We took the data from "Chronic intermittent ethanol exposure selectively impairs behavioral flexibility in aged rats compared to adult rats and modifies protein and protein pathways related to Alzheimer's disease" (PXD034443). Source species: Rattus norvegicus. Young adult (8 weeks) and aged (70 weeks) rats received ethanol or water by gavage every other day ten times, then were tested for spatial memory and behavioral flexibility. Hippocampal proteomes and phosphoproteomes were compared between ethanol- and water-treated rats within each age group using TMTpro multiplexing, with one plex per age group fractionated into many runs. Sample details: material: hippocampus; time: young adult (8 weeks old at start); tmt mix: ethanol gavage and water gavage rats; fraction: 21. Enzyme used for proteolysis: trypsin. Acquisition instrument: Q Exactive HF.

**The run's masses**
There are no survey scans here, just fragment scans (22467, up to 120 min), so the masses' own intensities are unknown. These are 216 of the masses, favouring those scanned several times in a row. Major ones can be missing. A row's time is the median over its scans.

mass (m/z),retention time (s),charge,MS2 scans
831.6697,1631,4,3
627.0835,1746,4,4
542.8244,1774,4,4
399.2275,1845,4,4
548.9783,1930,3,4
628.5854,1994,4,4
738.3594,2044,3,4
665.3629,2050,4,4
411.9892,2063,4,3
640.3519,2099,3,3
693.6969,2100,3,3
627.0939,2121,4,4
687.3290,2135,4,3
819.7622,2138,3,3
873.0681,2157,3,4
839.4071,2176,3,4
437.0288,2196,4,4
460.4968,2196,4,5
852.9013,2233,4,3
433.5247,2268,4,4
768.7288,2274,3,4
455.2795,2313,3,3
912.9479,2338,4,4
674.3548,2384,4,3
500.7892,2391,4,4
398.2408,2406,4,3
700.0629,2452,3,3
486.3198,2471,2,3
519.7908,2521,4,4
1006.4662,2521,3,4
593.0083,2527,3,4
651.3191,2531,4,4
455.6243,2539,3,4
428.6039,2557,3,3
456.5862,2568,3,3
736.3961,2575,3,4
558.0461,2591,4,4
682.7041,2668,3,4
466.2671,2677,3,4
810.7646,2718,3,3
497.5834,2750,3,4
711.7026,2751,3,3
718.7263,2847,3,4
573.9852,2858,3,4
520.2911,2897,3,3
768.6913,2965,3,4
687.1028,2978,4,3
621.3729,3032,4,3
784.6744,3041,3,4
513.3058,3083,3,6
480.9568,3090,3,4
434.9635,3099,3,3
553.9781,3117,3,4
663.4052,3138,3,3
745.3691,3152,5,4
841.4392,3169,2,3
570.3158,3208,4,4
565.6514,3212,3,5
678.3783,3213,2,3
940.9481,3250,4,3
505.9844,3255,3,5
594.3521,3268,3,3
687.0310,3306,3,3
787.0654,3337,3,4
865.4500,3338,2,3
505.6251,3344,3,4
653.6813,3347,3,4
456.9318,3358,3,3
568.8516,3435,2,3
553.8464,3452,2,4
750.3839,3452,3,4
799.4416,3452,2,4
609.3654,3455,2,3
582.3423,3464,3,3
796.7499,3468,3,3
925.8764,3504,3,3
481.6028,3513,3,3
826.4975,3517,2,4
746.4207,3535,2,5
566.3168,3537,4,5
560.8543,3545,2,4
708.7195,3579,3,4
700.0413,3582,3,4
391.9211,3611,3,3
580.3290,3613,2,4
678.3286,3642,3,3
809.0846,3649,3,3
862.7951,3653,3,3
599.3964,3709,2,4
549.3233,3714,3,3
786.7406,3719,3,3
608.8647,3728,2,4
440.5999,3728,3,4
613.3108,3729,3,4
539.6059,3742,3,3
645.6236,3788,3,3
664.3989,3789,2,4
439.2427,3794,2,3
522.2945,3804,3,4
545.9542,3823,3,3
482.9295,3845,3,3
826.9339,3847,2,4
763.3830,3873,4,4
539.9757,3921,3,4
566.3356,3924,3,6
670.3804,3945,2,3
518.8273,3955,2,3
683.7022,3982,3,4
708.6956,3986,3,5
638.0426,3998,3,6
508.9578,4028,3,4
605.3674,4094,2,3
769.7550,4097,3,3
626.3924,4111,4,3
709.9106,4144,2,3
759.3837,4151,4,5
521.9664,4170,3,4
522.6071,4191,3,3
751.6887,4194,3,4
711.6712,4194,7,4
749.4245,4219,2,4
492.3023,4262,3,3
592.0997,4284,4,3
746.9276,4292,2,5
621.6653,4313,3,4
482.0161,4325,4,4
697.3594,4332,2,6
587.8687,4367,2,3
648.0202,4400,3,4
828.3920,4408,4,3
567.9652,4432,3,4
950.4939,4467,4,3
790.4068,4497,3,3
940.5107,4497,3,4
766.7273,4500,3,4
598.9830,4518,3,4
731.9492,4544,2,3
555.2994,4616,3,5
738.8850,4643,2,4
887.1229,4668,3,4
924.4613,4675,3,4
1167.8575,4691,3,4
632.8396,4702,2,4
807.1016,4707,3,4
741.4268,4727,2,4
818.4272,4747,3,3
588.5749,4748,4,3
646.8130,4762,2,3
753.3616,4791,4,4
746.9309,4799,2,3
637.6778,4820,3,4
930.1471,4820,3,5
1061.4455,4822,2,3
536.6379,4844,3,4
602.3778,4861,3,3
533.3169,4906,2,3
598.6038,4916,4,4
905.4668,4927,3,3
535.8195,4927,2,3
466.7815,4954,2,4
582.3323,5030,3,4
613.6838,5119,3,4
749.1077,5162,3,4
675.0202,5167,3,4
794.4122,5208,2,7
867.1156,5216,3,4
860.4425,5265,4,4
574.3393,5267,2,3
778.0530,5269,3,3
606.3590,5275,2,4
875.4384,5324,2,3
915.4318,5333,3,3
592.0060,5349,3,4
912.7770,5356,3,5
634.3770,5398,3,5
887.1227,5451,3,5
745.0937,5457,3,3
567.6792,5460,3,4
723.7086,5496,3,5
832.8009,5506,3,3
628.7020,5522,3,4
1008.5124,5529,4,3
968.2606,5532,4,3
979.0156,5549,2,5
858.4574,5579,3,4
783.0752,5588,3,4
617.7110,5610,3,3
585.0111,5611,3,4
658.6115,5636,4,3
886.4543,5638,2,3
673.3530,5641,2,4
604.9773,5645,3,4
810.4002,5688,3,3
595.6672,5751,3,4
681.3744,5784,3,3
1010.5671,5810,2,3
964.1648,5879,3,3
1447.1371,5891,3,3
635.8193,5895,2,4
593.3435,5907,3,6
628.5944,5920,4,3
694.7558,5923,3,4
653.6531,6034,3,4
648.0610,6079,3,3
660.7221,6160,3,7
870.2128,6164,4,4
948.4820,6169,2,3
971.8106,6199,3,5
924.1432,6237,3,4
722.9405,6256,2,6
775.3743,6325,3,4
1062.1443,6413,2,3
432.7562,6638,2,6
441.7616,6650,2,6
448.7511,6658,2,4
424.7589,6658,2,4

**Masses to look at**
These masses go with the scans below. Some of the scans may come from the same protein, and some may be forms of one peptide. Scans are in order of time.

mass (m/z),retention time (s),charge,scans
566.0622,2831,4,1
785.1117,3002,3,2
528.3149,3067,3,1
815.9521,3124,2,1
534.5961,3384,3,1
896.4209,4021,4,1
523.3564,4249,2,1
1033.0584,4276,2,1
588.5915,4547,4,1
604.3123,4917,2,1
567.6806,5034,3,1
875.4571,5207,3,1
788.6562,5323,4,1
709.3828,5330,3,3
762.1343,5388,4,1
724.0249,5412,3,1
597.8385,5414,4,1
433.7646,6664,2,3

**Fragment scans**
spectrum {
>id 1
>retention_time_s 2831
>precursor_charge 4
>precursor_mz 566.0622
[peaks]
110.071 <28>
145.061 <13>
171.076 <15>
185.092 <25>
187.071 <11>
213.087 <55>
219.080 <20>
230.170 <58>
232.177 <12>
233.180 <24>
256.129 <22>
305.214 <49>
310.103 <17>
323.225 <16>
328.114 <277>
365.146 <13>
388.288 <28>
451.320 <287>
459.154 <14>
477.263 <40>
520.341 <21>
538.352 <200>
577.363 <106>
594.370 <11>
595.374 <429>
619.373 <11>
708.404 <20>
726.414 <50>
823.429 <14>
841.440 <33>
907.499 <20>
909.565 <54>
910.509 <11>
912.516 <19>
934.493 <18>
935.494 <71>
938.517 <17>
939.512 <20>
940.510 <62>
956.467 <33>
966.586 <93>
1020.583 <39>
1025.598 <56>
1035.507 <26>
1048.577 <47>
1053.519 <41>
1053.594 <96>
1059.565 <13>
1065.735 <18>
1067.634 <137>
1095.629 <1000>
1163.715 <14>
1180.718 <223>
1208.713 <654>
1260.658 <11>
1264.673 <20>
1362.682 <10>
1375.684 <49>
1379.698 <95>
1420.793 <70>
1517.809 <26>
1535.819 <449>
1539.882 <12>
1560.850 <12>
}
Proposed peptide: (tmtpro)-GDK(tmtpro)GEIPDDMGSK(tmtpro) (99%)
Fragment ions: 145.061: internal GS, 185.092: internal PD-CO, 187.071: internal GE, 213.087: internal PD, 305.214: tag ion, 328.114: internal PDD, 451.320: y1, 459.154: internal PDDM, 477.263: b2, 520.341: y2-H2O, 538.352: y2, 577.363: y3-H2O, 595.374: y3, 619.373: internal K(tmtpro)GE, 708.404: y4-H2O, 726.414: y4, 823.429: y5-H2O, 841.440: y5, 909.565: b3, 956.467: y6, 966.586: b4, 1035.507: y7-H2O, 1053.519: y7, 1067.634: a5, 1095.629: b5, 1180.718: a6, 1208.713: b6, 1420.793: b8, 1517.809: b9-H2O, 1535.819: b9

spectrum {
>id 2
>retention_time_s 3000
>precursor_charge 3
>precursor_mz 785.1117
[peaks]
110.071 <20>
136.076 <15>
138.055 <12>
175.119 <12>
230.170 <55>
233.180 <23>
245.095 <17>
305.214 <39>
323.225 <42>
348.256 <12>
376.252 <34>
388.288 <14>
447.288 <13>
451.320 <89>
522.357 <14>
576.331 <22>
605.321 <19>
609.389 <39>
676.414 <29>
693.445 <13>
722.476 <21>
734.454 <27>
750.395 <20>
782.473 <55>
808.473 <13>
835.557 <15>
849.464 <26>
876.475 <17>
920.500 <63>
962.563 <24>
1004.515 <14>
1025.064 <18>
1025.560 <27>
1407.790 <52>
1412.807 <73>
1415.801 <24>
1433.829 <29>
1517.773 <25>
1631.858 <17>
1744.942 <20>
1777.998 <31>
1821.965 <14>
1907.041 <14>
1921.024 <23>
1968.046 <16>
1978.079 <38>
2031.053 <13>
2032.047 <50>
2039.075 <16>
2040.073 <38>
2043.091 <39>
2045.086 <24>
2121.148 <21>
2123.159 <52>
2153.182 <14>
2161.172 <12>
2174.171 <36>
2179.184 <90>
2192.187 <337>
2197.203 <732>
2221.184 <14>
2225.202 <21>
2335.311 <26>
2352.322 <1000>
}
Proposed peptide: (tmtpro)-AAESSVAPSREELLGTK(tmtpro) (90%)
Fragment ions: 305.214: tag ion, 348.256: a1, 376.252: b1, 447.288: b2, 451.320: y1, 576.331: b3, 609.389: y3, 722.476: y4, 750.395: b5, 835.557: y5, 849.464: b6, 920.500: b7, 1433.829: y10, 1631.858: b13, 1744.942: b14, 1777.998: y14, 1907.041: y15, 1978.079: y16

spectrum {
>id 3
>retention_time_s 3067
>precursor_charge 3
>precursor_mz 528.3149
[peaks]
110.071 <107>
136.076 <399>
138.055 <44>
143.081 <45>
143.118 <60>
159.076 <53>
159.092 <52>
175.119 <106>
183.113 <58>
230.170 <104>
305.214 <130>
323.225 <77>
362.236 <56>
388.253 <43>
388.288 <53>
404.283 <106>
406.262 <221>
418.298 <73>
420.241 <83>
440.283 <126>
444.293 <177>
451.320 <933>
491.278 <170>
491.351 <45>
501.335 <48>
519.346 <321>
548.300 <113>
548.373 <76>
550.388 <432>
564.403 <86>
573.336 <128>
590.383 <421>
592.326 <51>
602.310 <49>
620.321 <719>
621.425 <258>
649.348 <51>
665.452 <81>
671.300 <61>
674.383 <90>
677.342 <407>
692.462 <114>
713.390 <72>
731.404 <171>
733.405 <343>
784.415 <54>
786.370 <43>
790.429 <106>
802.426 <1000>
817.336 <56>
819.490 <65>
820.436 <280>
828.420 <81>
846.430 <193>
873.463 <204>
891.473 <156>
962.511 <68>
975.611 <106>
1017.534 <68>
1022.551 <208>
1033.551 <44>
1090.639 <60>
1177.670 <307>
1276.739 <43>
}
Proposed peptide: (tmtpro)-GEELSAAAVK(tmtpro) (99%)
Fragment ions: 143.081: internal AA, 159.076: internal SA, 305.214: tag ion, 362.236: b1, 451.320: y1, 491.278: b2, 550.388: y2, 592.326: a3, 602.310: b3-H2O, 620.321: b3, 621.425: y3, 692.462: y4, 733.405: b4, 802.426: b5-H2O, 820.436: b5, 873.463: b6-H2O, 891.473: b6, 962.511: b7, 1033.551: b8

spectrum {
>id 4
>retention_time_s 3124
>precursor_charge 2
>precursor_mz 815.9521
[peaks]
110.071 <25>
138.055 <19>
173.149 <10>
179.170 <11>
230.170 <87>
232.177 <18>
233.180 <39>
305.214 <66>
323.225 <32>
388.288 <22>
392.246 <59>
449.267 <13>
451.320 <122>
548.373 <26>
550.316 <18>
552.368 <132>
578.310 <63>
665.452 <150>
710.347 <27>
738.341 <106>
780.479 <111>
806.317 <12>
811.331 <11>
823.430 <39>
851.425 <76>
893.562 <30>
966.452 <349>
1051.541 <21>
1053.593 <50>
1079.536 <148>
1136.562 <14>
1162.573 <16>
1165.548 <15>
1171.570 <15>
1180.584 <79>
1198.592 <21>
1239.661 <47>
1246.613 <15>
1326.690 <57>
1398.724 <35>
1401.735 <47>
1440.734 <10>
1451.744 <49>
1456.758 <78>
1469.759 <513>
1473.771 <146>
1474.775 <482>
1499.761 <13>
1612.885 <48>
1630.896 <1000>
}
Proposed peptide: (tmtpro)-SGEC(cam)IDITK(tmtpro) (99%)
Fragment ions: 305.214: tag ion, 392.246: b1, 449.267: b2, 451.320: y1, 550.316: a3, 552.368: y2, 578.310: b3, 665.452: y3, 710.347: a4, 738.341: b4, 780.479: y4, 823.430: a5, 851.425: b5, 893.562: y5, 966.452: b6, 1051.541: a7, 1053.593: y6, 1079.536: b7, 1162.573: b8-H2O, 1180.584: b8, 1239.661: y8, 1630.896: precursor

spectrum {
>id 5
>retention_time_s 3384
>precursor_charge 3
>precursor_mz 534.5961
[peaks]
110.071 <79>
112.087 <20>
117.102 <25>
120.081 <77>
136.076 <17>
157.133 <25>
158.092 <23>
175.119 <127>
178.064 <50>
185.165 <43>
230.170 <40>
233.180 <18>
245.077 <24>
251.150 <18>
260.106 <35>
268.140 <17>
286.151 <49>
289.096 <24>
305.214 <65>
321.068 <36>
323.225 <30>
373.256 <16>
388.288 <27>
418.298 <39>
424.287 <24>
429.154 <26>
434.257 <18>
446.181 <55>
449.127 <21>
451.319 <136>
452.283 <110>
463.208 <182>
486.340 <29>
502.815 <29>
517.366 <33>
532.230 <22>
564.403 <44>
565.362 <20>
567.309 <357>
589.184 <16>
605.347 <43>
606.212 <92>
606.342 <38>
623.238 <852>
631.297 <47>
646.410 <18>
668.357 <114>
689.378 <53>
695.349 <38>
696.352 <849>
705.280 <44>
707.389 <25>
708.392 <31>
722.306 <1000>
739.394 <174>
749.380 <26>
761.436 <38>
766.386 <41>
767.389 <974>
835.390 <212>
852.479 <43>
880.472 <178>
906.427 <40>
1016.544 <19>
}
Proposed peptide: (tmtpro)-FDEAIVC(cam)C(cam)QR (99%)
Fragment ions: 112.087: R-NH3 immonium, 120.081: F immonium, 158.092: y1-NH3, 175.119: y1, 245.077: internal DE, 260.106: internal VC(cam), 286.151: y2-NH3, 289.096: internal C(cam)Q, 305.214: tag ion, 321.068: internal C(cam)C(cam), 424.287: a1, 446.181: y3-NH3, 449.127: internal C(cam)C(cam)Q, 452.283: b1, 463.208: y3, 567.309: b2, 606.212: y4-NH3, 623.238: y4, 668.357: a3, 696.352: b3, 705.280: y5-NH3, 722.306: y5, 739.394: a4, 749.380: b4-H2O, 767.389: b4, 835.390: y6, 852.479: a5, 880.472: b5, 906.427: y7

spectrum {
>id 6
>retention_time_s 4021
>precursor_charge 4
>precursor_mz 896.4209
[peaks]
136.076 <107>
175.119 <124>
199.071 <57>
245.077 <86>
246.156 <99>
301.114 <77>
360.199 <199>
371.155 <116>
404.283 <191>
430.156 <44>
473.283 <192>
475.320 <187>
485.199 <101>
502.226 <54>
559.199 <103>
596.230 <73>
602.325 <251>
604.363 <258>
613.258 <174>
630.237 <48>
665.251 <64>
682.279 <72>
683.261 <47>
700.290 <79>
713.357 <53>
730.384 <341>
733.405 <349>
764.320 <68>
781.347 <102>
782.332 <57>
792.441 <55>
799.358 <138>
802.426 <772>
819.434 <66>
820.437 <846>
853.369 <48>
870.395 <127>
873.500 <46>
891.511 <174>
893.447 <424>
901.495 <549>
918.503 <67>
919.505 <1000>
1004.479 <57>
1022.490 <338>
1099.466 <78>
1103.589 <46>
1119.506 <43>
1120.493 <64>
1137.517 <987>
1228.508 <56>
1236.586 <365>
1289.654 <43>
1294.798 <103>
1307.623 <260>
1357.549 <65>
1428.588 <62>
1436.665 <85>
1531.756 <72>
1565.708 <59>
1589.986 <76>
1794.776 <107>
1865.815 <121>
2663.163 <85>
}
Proposed peptide: (tmtpro)-VAEESVPSGENQSVAGGDEEAVDEYQELNAR (99%)
Fragment ions: 136.076: Y immonium, 175.119: y1, 245.077: internal DE, 246.156: y2, 301.114: internal GEN, 360.199: y3, 371.155: internal PSGE, 404.283: b1, 473.283: y4, 475.320: b2, 485.199: internal PSGEN, 602.325: y5, 604.363: b3, 613.258: internal PSGENQ, 713.357: y6-NH3, 730.384: y6, 733.405: b4, 792.441: a5, 802.426: b5-H2O, 820.437: b5, 891.511: a6, 893.447: y7, 901.495: b6-H2O, 919.505: b6, 1004.479: y8-H2O, 1022.490: y8, 1103.589: b8, 1119.506: y9-H2O, 1120.493: y9-NH3, 1137.517: y9, 1236.586: y10, 1289.654: b10, 1307.623: y11, 1436.665: y12, 1531.756: b12, 1565.708: y13, 1794.776: y16, 1865.815: y17

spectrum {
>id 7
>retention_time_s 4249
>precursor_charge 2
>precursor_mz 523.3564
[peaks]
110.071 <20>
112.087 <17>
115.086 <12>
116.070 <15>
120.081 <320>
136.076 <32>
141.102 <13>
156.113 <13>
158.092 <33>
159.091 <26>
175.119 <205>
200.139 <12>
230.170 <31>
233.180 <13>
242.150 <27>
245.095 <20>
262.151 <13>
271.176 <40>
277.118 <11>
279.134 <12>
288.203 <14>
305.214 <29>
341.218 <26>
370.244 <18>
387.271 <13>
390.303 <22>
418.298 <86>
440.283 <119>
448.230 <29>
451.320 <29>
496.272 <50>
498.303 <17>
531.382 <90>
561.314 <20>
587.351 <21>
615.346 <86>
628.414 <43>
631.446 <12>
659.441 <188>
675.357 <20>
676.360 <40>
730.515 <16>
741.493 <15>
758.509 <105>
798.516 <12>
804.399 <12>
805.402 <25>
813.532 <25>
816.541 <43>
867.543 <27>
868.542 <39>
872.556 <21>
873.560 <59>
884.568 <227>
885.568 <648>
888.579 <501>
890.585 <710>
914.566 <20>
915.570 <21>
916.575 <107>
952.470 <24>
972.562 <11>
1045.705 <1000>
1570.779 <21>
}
Proposed peptide: (tmtpro)-ILGAVLR (75%)
Fragment ions: 112.087: R-NH3 immonium, 158.092: y1-NH3, 175.119: y1, 271.176: y2-NH3, 288.203: y2, 305.214: tag ion, 370.244: y3-NH3, 387.271: y3, 390.303: a1, 418.298: b1, 498.303: y5-NH3, 531.382: b2, 628.414: y6, 631.446: a4, 659.441: b4, 730.515: a5, 758.509: b5, 1045.705: precursor
Another precursor seems to contribute: (tmtpro)-FYFENLWSR/3 at m/z 522.61, with 262.151: y2, 448.230: y3, 561.314: y4, 615.346: b2, 675.357: y5, 804.399: y6

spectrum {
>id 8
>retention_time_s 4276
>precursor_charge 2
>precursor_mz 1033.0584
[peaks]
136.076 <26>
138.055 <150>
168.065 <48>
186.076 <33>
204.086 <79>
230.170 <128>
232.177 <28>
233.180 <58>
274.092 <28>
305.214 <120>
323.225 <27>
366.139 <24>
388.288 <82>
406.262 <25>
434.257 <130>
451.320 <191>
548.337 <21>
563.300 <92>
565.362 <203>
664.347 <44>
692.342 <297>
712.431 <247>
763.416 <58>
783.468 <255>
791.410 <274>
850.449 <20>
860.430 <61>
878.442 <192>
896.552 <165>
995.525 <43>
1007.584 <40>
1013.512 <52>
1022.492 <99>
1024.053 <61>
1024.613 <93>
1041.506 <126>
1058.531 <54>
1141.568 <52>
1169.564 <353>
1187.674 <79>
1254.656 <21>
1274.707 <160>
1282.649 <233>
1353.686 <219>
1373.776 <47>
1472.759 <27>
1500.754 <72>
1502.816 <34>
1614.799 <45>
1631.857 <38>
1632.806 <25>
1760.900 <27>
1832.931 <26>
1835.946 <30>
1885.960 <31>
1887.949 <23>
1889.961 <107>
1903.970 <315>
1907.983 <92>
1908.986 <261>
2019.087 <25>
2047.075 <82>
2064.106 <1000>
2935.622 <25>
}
Proposed peptide: (tmtpro)-EEEVSYQLAFNK(tmtpro) (99%)
Fragment ions: 136.076: Y immonium, 305.214: tag ion, 406.262: a1, 434.257: b1, 451.320: y1, 548.337: y2-NH3, 563.300: b2, 565.362: y2, 664.347: a3, 692.342: b3, 712.431: y3, 763.416: a4, 783.468: y4, 791.410: b4, 850.449: a5, 860.430: b5-H2O, 878.442: b5, 896.552: y5, 1007.584: y6-NH3, 1013.512: a6, 1024.053: precursor-H2O++, 1024.613: y6, 1041.506: b6, 1141.568: a7, 1169.564: b7, 1187.674: y7, 1254.656: a8, 1274.707: y8, 1282.649: b8, 1353.686: b9, 1373.776: y9, 1472.759: a10, 1500.754: b10, 1502.816: y10, 1614.799: b11, 1631.857: y11

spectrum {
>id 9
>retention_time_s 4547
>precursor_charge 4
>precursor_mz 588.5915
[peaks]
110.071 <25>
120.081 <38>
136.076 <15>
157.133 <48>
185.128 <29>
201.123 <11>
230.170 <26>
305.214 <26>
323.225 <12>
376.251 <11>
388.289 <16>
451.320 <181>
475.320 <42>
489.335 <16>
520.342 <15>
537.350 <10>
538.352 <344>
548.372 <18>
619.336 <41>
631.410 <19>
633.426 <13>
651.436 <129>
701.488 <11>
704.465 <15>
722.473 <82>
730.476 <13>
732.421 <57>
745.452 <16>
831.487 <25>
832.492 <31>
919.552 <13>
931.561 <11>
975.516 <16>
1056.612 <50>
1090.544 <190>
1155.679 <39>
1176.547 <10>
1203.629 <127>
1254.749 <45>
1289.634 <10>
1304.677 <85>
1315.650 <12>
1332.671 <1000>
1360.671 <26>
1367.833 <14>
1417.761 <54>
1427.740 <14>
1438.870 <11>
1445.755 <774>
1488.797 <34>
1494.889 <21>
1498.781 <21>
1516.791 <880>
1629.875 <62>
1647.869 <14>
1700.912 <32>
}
Proposed peptide: (tmtpro)-RQEQEDLELAIALSK(tmtpro) (99%)
Fragment ions: 157.133: internal LA-CO, 185.128: internal LA, 201.123: internal LS, 305.214: tag ion, 451.320: y1, 520.342: y2-H2O, 538.352: y2, 631.410: y9++, 633.426: y3-H2O, 651.436: y3, 704.465: y4-H2O, 722.473: y4, 975.516: b5, 1090.544: b6, 1203.629: b7, 1304.677: a8, 1315.650: b8-NH3, 1332.671: b8, 1417.761: a9, 1427.740: b9-H2O, 1445.755: b9, 1488.797: a10, 1498.781: b10-H2O, 1516.791: b10, 1629.875: b11, 1700.912: b12

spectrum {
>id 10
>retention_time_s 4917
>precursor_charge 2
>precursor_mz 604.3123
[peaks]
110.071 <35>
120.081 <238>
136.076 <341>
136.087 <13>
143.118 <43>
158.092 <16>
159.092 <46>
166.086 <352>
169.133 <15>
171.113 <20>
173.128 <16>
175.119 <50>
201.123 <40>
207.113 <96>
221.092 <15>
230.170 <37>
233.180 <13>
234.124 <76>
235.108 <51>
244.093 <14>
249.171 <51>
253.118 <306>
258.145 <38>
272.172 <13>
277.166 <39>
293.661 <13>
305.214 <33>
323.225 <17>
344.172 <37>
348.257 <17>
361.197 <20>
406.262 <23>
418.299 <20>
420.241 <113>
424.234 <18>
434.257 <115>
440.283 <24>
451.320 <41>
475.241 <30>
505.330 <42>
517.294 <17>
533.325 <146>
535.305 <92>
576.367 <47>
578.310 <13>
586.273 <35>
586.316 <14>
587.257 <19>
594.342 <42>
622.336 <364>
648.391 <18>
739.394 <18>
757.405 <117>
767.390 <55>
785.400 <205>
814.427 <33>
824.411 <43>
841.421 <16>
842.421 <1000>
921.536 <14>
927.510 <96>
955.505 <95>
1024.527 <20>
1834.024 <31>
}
Proposed peptide: (tmtpro)-ETSYGLSF (99%)
Fragment ions: 120.081: F immonium, 136.076: Y immonium, 143.118: internal GL-CO, 166.086: y1, 171.113: internal GL, 173.128: internal LS-CO, 201.123: internal LS, 221.092: internal YG, 235.108: y2-H2O, 253.118: y2, 258.145: internal GLS, 305.214: tag ion, 406.262: a1, 434.257: b1, 517.294: b2-H2O, 535.305: b2, 594.342: a3, 622.336: b3, 757.405: a4, 767.390: b4-H2O, 785.400: b4, 814.427: a5, 824.411: b5-H2O, 842.421: b5, 927.510: a6, 955.505: b6, 1024.527: b7-H2O

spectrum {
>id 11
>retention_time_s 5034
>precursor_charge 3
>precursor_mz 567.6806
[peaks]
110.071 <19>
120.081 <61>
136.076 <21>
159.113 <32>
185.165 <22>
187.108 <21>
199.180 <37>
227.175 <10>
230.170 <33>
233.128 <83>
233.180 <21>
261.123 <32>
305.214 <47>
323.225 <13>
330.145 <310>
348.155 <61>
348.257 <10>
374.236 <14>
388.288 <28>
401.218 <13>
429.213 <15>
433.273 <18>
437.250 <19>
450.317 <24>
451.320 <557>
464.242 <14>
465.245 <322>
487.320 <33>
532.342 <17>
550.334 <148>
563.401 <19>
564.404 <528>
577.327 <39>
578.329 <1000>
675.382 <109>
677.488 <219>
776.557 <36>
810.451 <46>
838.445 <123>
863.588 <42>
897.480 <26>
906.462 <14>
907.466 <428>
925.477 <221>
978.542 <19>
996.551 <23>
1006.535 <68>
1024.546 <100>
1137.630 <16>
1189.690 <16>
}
Proposed peptide: (tmtpro)-C(cam)IPYSVLLK(tmtpro) (99%)
Fragment ions: 136.076: Y immonium, 159.113: internal SV-CO, 187.108: internal SV, 199.180: internal LL-CO, 227.175: internal LL, 233.128: internal PY-CO, 261.123: internal PY, 305.214: tag ion, 330.145: internal PYS-H2O, 348.155: internal PYS, 437.250: a1, 451.320: y1, 465.245: b1, 550.334: a2, 564.404: y2, 578.329: b2, 675.382: b3, 677.488: y3, 776.557: y4, 810.451: a4, 838.445: b4, 863.588: y5, 897.480: a5, 907.466: b5-H2O, 925.477: b5, 996.551: a6, 1006.535: b6-H2O, 1024.546: b6, 1137.630: b7

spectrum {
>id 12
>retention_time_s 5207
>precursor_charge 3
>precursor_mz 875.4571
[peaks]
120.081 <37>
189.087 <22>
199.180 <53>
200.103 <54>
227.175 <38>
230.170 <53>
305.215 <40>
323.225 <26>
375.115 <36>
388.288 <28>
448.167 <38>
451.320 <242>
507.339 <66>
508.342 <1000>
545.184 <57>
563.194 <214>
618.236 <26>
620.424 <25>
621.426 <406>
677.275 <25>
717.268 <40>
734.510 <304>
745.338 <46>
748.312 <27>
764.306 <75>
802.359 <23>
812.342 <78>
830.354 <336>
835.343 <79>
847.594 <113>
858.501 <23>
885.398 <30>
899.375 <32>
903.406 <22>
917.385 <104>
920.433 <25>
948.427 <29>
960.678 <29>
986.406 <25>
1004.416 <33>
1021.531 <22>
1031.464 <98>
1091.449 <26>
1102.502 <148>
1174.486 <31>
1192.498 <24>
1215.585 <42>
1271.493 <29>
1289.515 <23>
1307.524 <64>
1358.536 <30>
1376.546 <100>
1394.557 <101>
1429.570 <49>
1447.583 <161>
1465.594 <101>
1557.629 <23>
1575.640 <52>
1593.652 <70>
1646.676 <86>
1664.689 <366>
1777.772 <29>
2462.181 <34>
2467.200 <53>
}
Proposed peptide: TSGSDDPGLSSSTDSAQALILLGK(tmtpro) (99%)
Fragment ions: 189.087: b2, 199.180: internal LI-CO, 200.103: internal AQ, 227.175: internal LI, 305.215: tag ion, 375.115: internal GSDD, 448.167: b5, 451.320: y1, 508.342: y2, 545.184: b6-H2O, 563.194: b6, 621.426: y3, 717.268: b8, 734.510: y4, 802.359: a9, 812.342: b9-H2O, 830.354: b9, 847.594: y5, 899.375: b10-H2O, 917.385: b10, 960.678: y6, 986.406: b11-H2O, 1004.416: b11, 1091.449: b12, 1174.486: b13-H2O, 1192.498: b13, 1289.515: b14-H2O, 1307.524: b14, 1376.546: b15-H2O, 1394.557: b15, 1447.583: b16-H2O, 1465.594: b16, 1575.640: b17-H2O, 1593.652: b17, 1646.676: b18-H2O, 1664.689: b18, 1777.772: b19

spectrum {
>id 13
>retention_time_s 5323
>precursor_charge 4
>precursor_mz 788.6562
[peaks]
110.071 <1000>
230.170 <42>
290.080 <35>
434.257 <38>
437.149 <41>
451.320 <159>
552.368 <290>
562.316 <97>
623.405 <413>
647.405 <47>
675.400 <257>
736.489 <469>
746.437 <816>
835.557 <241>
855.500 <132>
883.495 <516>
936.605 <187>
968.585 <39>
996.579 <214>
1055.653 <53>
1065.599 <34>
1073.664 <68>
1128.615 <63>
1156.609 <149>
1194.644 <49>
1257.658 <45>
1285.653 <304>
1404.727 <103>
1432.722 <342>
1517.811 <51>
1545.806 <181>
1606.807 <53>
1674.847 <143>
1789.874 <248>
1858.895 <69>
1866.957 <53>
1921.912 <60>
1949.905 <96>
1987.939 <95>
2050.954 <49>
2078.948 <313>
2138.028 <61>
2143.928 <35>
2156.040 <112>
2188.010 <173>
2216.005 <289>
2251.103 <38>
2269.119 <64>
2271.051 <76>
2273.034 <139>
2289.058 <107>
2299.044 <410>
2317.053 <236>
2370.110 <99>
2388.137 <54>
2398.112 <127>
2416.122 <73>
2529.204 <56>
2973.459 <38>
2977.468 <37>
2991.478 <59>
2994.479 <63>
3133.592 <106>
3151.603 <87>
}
Proposed peptide: (tmtpro)-EAGLAHLC(cam)EFIEDC(cam)EHTVLATK(tmtpro) (99%)
Fragment ions: 110.071: H immonium, 290.080: internal C(cam)E, 434.257: b1, 437.149: internal C(cam)EF, 451.320: y1, 552.368: y2, 562.316: b3, 623.405: y3, 647.405: a4, 675.400: b4, 736.489: y4, 746.437: b5, 835.557: y5, 855.500: a6, 883.495: b6, 936.605: y6, 968.585: a7, 996.579: b7, 1055.653: y7-H2O, 1073.664: y7, 1128.615: a8, 1156.609: b8, 1257.658: a9, 1285.653: b9, 1404.727: a10, 1432.722: b10, 1517.811: a11, 1545.806: b11, 1606.807: y11, 1674.847: b12, 1789.874: b13, 1866.957: y13, 1921.912: a14, 1949.905: b14, 2050.954: a15, 2078.948: b15, 2138.028: y15-H2O, 2156.040: y15, 2188.010: a16, 2216.005: b16, 2251.103: y16-H2O, 2269.119: y16, 2289.058: a17, 2299.044: b17-H2O, 2317.053: b17, 2388.137: a18, 2398.112: b18-H2O, 2416.122: b18, 2529.204: b19, 3151.603: precursor

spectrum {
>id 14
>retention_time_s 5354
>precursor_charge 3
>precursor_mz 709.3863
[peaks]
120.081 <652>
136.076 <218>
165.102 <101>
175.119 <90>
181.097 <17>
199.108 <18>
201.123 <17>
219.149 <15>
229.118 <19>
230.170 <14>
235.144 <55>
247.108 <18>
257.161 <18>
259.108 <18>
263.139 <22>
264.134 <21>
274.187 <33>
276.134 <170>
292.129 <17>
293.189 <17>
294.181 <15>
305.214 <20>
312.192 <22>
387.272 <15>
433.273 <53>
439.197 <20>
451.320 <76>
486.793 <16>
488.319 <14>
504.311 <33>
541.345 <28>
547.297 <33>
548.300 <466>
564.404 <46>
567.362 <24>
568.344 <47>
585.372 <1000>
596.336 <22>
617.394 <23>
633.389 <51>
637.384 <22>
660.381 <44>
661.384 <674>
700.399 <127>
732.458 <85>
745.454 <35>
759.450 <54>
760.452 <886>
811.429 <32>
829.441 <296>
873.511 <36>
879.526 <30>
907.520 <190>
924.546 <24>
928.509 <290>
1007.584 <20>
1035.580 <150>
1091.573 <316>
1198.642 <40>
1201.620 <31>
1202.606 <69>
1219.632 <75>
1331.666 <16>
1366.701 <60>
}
Proposed peptide: (tmtpro)-QDLVFQYVEDPTIVR (99%)
Fragment ions: 120.081: F immonium, 136.076: Y immonium, 175.119: y1, 181.097: internal PT-H2O, 199.108: internal PT, 201.123: internal DL-CO, 229.118: internal DL, 235.144: internal YV-CO, 257.161: y2-NH3, 263.139: internal YV, 264.134: internal QY-CO, 274.187: y2, 276.134: internal FQ, 292.129: internal QY, 293.189: y5++, 294.181: internal PTI-H2O, 305.214: tag ion, 312.192: internal PTI, 387.272: y3, 433.273: b1, 439.197: internal FQY, 488.319: y4, 548.300: b2, 567.362: y5-H2O, 568.344: y5-NH3, 585.372: y5, 633.389: a3, 661.384: b3, 700.399: y6, 732.458: a4, 760.452: b4, 811.429: y7-H2O, 829.441: y7, 879.526: a5, 907.520: b5, 928.509: y8, 1007.584: a6, 1035.580: b6, 1091.573: y9, 1198.642: b7, 1201.620: y10-H2O, 1202.606: y10-NH3, 1219.632: y10, 1366.701: y11

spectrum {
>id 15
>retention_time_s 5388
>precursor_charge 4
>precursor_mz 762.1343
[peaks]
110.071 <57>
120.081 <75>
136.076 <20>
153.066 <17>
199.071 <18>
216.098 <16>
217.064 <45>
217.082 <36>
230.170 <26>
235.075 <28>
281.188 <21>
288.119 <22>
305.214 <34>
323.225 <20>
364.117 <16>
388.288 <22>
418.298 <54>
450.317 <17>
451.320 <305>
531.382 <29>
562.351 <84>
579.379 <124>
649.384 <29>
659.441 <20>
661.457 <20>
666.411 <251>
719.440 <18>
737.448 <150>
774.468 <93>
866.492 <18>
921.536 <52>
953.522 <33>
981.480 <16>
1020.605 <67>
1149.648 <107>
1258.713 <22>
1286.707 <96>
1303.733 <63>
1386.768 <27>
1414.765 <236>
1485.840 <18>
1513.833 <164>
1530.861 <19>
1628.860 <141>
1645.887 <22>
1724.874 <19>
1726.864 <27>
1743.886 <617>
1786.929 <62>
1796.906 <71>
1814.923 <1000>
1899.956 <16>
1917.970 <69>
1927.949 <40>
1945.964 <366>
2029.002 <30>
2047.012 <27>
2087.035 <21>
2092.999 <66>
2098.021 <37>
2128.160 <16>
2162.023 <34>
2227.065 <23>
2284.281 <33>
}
Proposed peptide: (tmtpro)-ILQDFVEHQVDDAM(ox)MSEASQK(tmtpro) (75%) / (tmtpro)-ILQDFVEHQVDDAMM(ox)SEASQK(tmtpro) (25%)
Too few site-determining ions to place the modification firmly.
Fragment ions (top candidate): 110.071: H immonium, 120.081: F immonium, 199.071: internal SE-H2O, 216.098: internal SQ, 217.082: internal SE, 288.119: internal SEA, 305.214: tag ion, 418.298: b1, 451.320: y1, 531.382: b2, 562.351: y2-NH3, 579.379: y2, 649.384: y3-NH3, 659.441: b3, 666.411: y3, 719.440: y4-H2O, 737.448: y4, 774.468: b4, 866.492: y5, 921.536: b5, 953.522: y6, 981.480: b14++, 1020.605: b6, 1149.648: b7, 1258.713: a8, 1286.707: b8, 1386.768: a9, 1414.765: b9, 1485.840: a10, 1513.833: b10, 1628.860: b11, 1726.864: b12-NH3, 1743.886: b12, 1786.929: a13, 1796.906: b13-H2O, 1814.923: b13, 2029.002: b15-CH4SO, 2092.999: b15, 2162.023: b16-H2O

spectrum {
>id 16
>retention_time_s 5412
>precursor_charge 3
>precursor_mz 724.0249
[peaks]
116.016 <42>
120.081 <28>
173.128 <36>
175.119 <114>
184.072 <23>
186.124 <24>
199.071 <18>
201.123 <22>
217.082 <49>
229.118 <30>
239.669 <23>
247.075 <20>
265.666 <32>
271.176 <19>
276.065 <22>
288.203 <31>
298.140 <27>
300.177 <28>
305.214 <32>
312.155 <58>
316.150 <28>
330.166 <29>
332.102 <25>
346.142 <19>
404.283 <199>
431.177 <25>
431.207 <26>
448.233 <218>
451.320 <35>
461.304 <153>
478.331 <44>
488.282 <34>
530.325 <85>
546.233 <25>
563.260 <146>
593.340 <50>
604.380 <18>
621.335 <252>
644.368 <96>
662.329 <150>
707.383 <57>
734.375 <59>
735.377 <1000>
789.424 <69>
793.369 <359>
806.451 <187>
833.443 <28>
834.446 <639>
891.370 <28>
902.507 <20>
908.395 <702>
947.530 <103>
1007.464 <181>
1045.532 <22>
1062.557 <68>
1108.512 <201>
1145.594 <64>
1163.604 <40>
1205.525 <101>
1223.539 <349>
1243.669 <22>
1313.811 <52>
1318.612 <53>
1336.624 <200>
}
Proposed peptide: (tmtpro)-VGC(cam)NVLDTVDMVDC(cam)LR (99%)
Fragment ions: 173.128: internal TV-CO, 175.119: y1, 199.071: internal DT-H2O, 201.123: internal TV, 217.082: internal DT, 229.118: internal LD, 247.075: internal DM, 271.176: y2-NH3, 276.065: internal DC(cam), 288.203: y2, 298.140: internal DTV-H2O, 305.214: tag ion, 312.155: internal LDT-H2O, 316.150: internal DTV, 330.166: internal LDT, 332.102: internal GC(cam)N, 346.142: internal VDM, 404.283: b1, 431.177: internal DTVD, 431.207: y3-NH3, 448.233: y3, 461.304: b2, 546.233: y4-NH3, 563.260: y4, 593.340: a3, 621.335: b3, 662.329: y5, 707.383: a4, 735.377: b4, 793.369: y6, 806.451: a5, 834.446: b5, 891.370: y7-NH3, 908.395: y7, 947.530: b6, 1007.464: y8, 1045.532: b7-NH3, 1062.557: b7, 1108.512: y9, 1145.594: b8-H2O, 1163.604: b8, 1205.525: y10-H2O, 1223.539: y10, 1318.612: y11-H2O, 1336.624: y11

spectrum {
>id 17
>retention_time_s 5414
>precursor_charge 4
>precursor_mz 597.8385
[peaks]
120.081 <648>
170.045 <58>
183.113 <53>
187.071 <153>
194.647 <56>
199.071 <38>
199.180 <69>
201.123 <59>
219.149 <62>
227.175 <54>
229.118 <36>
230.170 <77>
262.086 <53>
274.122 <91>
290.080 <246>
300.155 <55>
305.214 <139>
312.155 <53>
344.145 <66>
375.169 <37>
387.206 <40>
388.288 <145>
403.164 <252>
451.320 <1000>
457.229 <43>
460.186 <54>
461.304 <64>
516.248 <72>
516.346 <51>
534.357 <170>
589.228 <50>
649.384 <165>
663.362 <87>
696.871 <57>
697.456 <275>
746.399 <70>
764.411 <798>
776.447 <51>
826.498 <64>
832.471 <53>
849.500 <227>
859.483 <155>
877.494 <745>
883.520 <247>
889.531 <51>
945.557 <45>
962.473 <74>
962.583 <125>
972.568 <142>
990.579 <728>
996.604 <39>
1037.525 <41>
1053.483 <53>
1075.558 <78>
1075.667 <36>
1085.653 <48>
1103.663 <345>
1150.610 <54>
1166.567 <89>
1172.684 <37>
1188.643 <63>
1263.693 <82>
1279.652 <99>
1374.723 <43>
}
Proposed peptide: TK(tmtpro)DDIIIC(cam)EIGEVFK(tmtpro) (99%)
Fragment ions: 120.081: F immonium, 187.071: internal GE, 199.180: internal II-CO, 201.123: internal DI-CO, 227.175: internal II, 229.118: internal DI, 262.086: internal C(cam)E-CO, 274.122: internal IC(cam), 290.080: internal C(cam)E, 300.155: internal EIG, 305.214: tag ion, 344.145: internal DDI, 387.206: internal IIC(cam), 403.164: internal IC(cam)E, 451.320: y1, 457.229: internal DDII, 460.186: internal C(cam)EIG, 516.248: internal IIC(cam)E, 516.346: b2-H2O, 534.357: b2, 649.384: b3, 663.362: internal K(tmtpro)DD, 696.871: b9++, 697.456: y3, 746.399: b4-H2O, 764.411: b4, 776.447: internal K(tmtpro)DDI, 826.498: y4, 849.500: a5, 859.483: b5-H2O, 877.494: b5, 883.520: y5, 962.583: a6, 972.568: b6-H2O, 990.579: b6, 996.604: y6, 1075.667: a7, 1085.653: b7-H2O, 1103.663: b7, 1263.693: b8, 1374.723: b9-H2O

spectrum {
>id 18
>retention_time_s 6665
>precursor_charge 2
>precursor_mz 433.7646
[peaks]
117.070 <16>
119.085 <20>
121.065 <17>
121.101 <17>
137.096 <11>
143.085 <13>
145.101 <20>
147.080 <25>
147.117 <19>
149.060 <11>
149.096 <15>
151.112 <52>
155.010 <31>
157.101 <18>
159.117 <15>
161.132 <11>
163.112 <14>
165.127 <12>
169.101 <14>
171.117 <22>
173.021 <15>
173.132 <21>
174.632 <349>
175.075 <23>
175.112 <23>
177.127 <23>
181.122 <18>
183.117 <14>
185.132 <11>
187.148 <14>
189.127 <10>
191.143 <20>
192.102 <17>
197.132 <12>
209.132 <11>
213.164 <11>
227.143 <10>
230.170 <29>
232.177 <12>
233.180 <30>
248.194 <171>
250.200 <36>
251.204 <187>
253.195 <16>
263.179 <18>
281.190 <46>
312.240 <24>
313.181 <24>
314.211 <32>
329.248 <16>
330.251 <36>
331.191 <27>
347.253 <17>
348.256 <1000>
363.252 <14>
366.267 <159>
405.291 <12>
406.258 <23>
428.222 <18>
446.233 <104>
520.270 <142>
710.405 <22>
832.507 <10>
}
Proposed peptide: unknown

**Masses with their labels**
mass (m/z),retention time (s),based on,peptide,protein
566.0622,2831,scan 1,(tmtpro)-GDK(tmtpro)GEIPDDMGSK(tmtpro),Dlg1
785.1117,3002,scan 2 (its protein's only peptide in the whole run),(tmtpro)-AAESSVAPSREELLGTK(tmtpro),Mrps35 (rests on one peptide)
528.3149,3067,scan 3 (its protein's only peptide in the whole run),(tmtpro)-GEELSAAAVK(tmtpro),Ldlrap1 (rests on one peptide)
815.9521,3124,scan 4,(tmtpro)-SGEC(cam)IDITK(tmtpro),Vldlr
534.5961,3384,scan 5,(tmtpro)-FDEAIVC(cam)C(cam)QR,Gpsm1
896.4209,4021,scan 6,(tmtpro)-VAEESVPSGENQSVAGGDEEAVDEYQELNAR,Exoc1
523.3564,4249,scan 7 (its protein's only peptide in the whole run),(tmtpro)-ILGAVLR (uncertain),"Or2v1, if the peptide is right (rests on one peptide)"
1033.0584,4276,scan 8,(tmtpro)-EEEVSYQLAFNK(tmtpro),Exoc1
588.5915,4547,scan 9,(tmtpro)-RQEQEDLELAIALSK(tmtpro),Eps15l1
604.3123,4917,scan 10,(tmtpro)-ETSYGLSF,Samm50
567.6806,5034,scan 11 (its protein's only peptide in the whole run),(tmtpro)-C(cam)IPYSVLLK(tmtpro),Cops7b (rests on one peptide)
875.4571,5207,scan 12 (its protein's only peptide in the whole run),TSGSDDPGLSSSTDSAQALILLGK(tmtpro),Ehbp1 (rests on one peptide)
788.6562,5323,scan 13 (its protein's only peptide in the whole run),(tmtpro)-EAGLAHLC(cam)EFIEDC(cam)EHTVLATK(tmtpro),Copg2 (rests on one peptide)
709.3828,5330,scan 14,(tmtpro)-QDLVFQYVEDPTIVR,Plxna4
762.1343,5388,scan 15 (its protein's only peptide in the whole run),(tmtpro)-ILQDFVEHQVDDAM(ox)MSEASQK(tmtpro) (site uncertain),Asns (rests on one peptide)
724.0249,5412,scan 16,(tmtpro)-VGC(cam)NVLDTVDMVDC(cam)LR,Nlgn3
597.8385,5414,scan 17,TK(tmtpro)DDIIIC(cam)EIGEVFK(tmtpro),Samm50
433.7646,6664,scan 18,unassigned,-

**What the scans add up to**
- Scans 6 and 8: 2 peptides of Exocyst complex component 1 (Exoc1, A0A8I5ZLJ5). These scans cover residues 143-173 and 820-831 of its 919 residues.
- Scans 10 and 17: 2 peptides of Sorting and assembly machinery component 50 homolog (Samm50, Q6AXV4). These scans cover residues 58-72 and 169-176 of its 469 residues.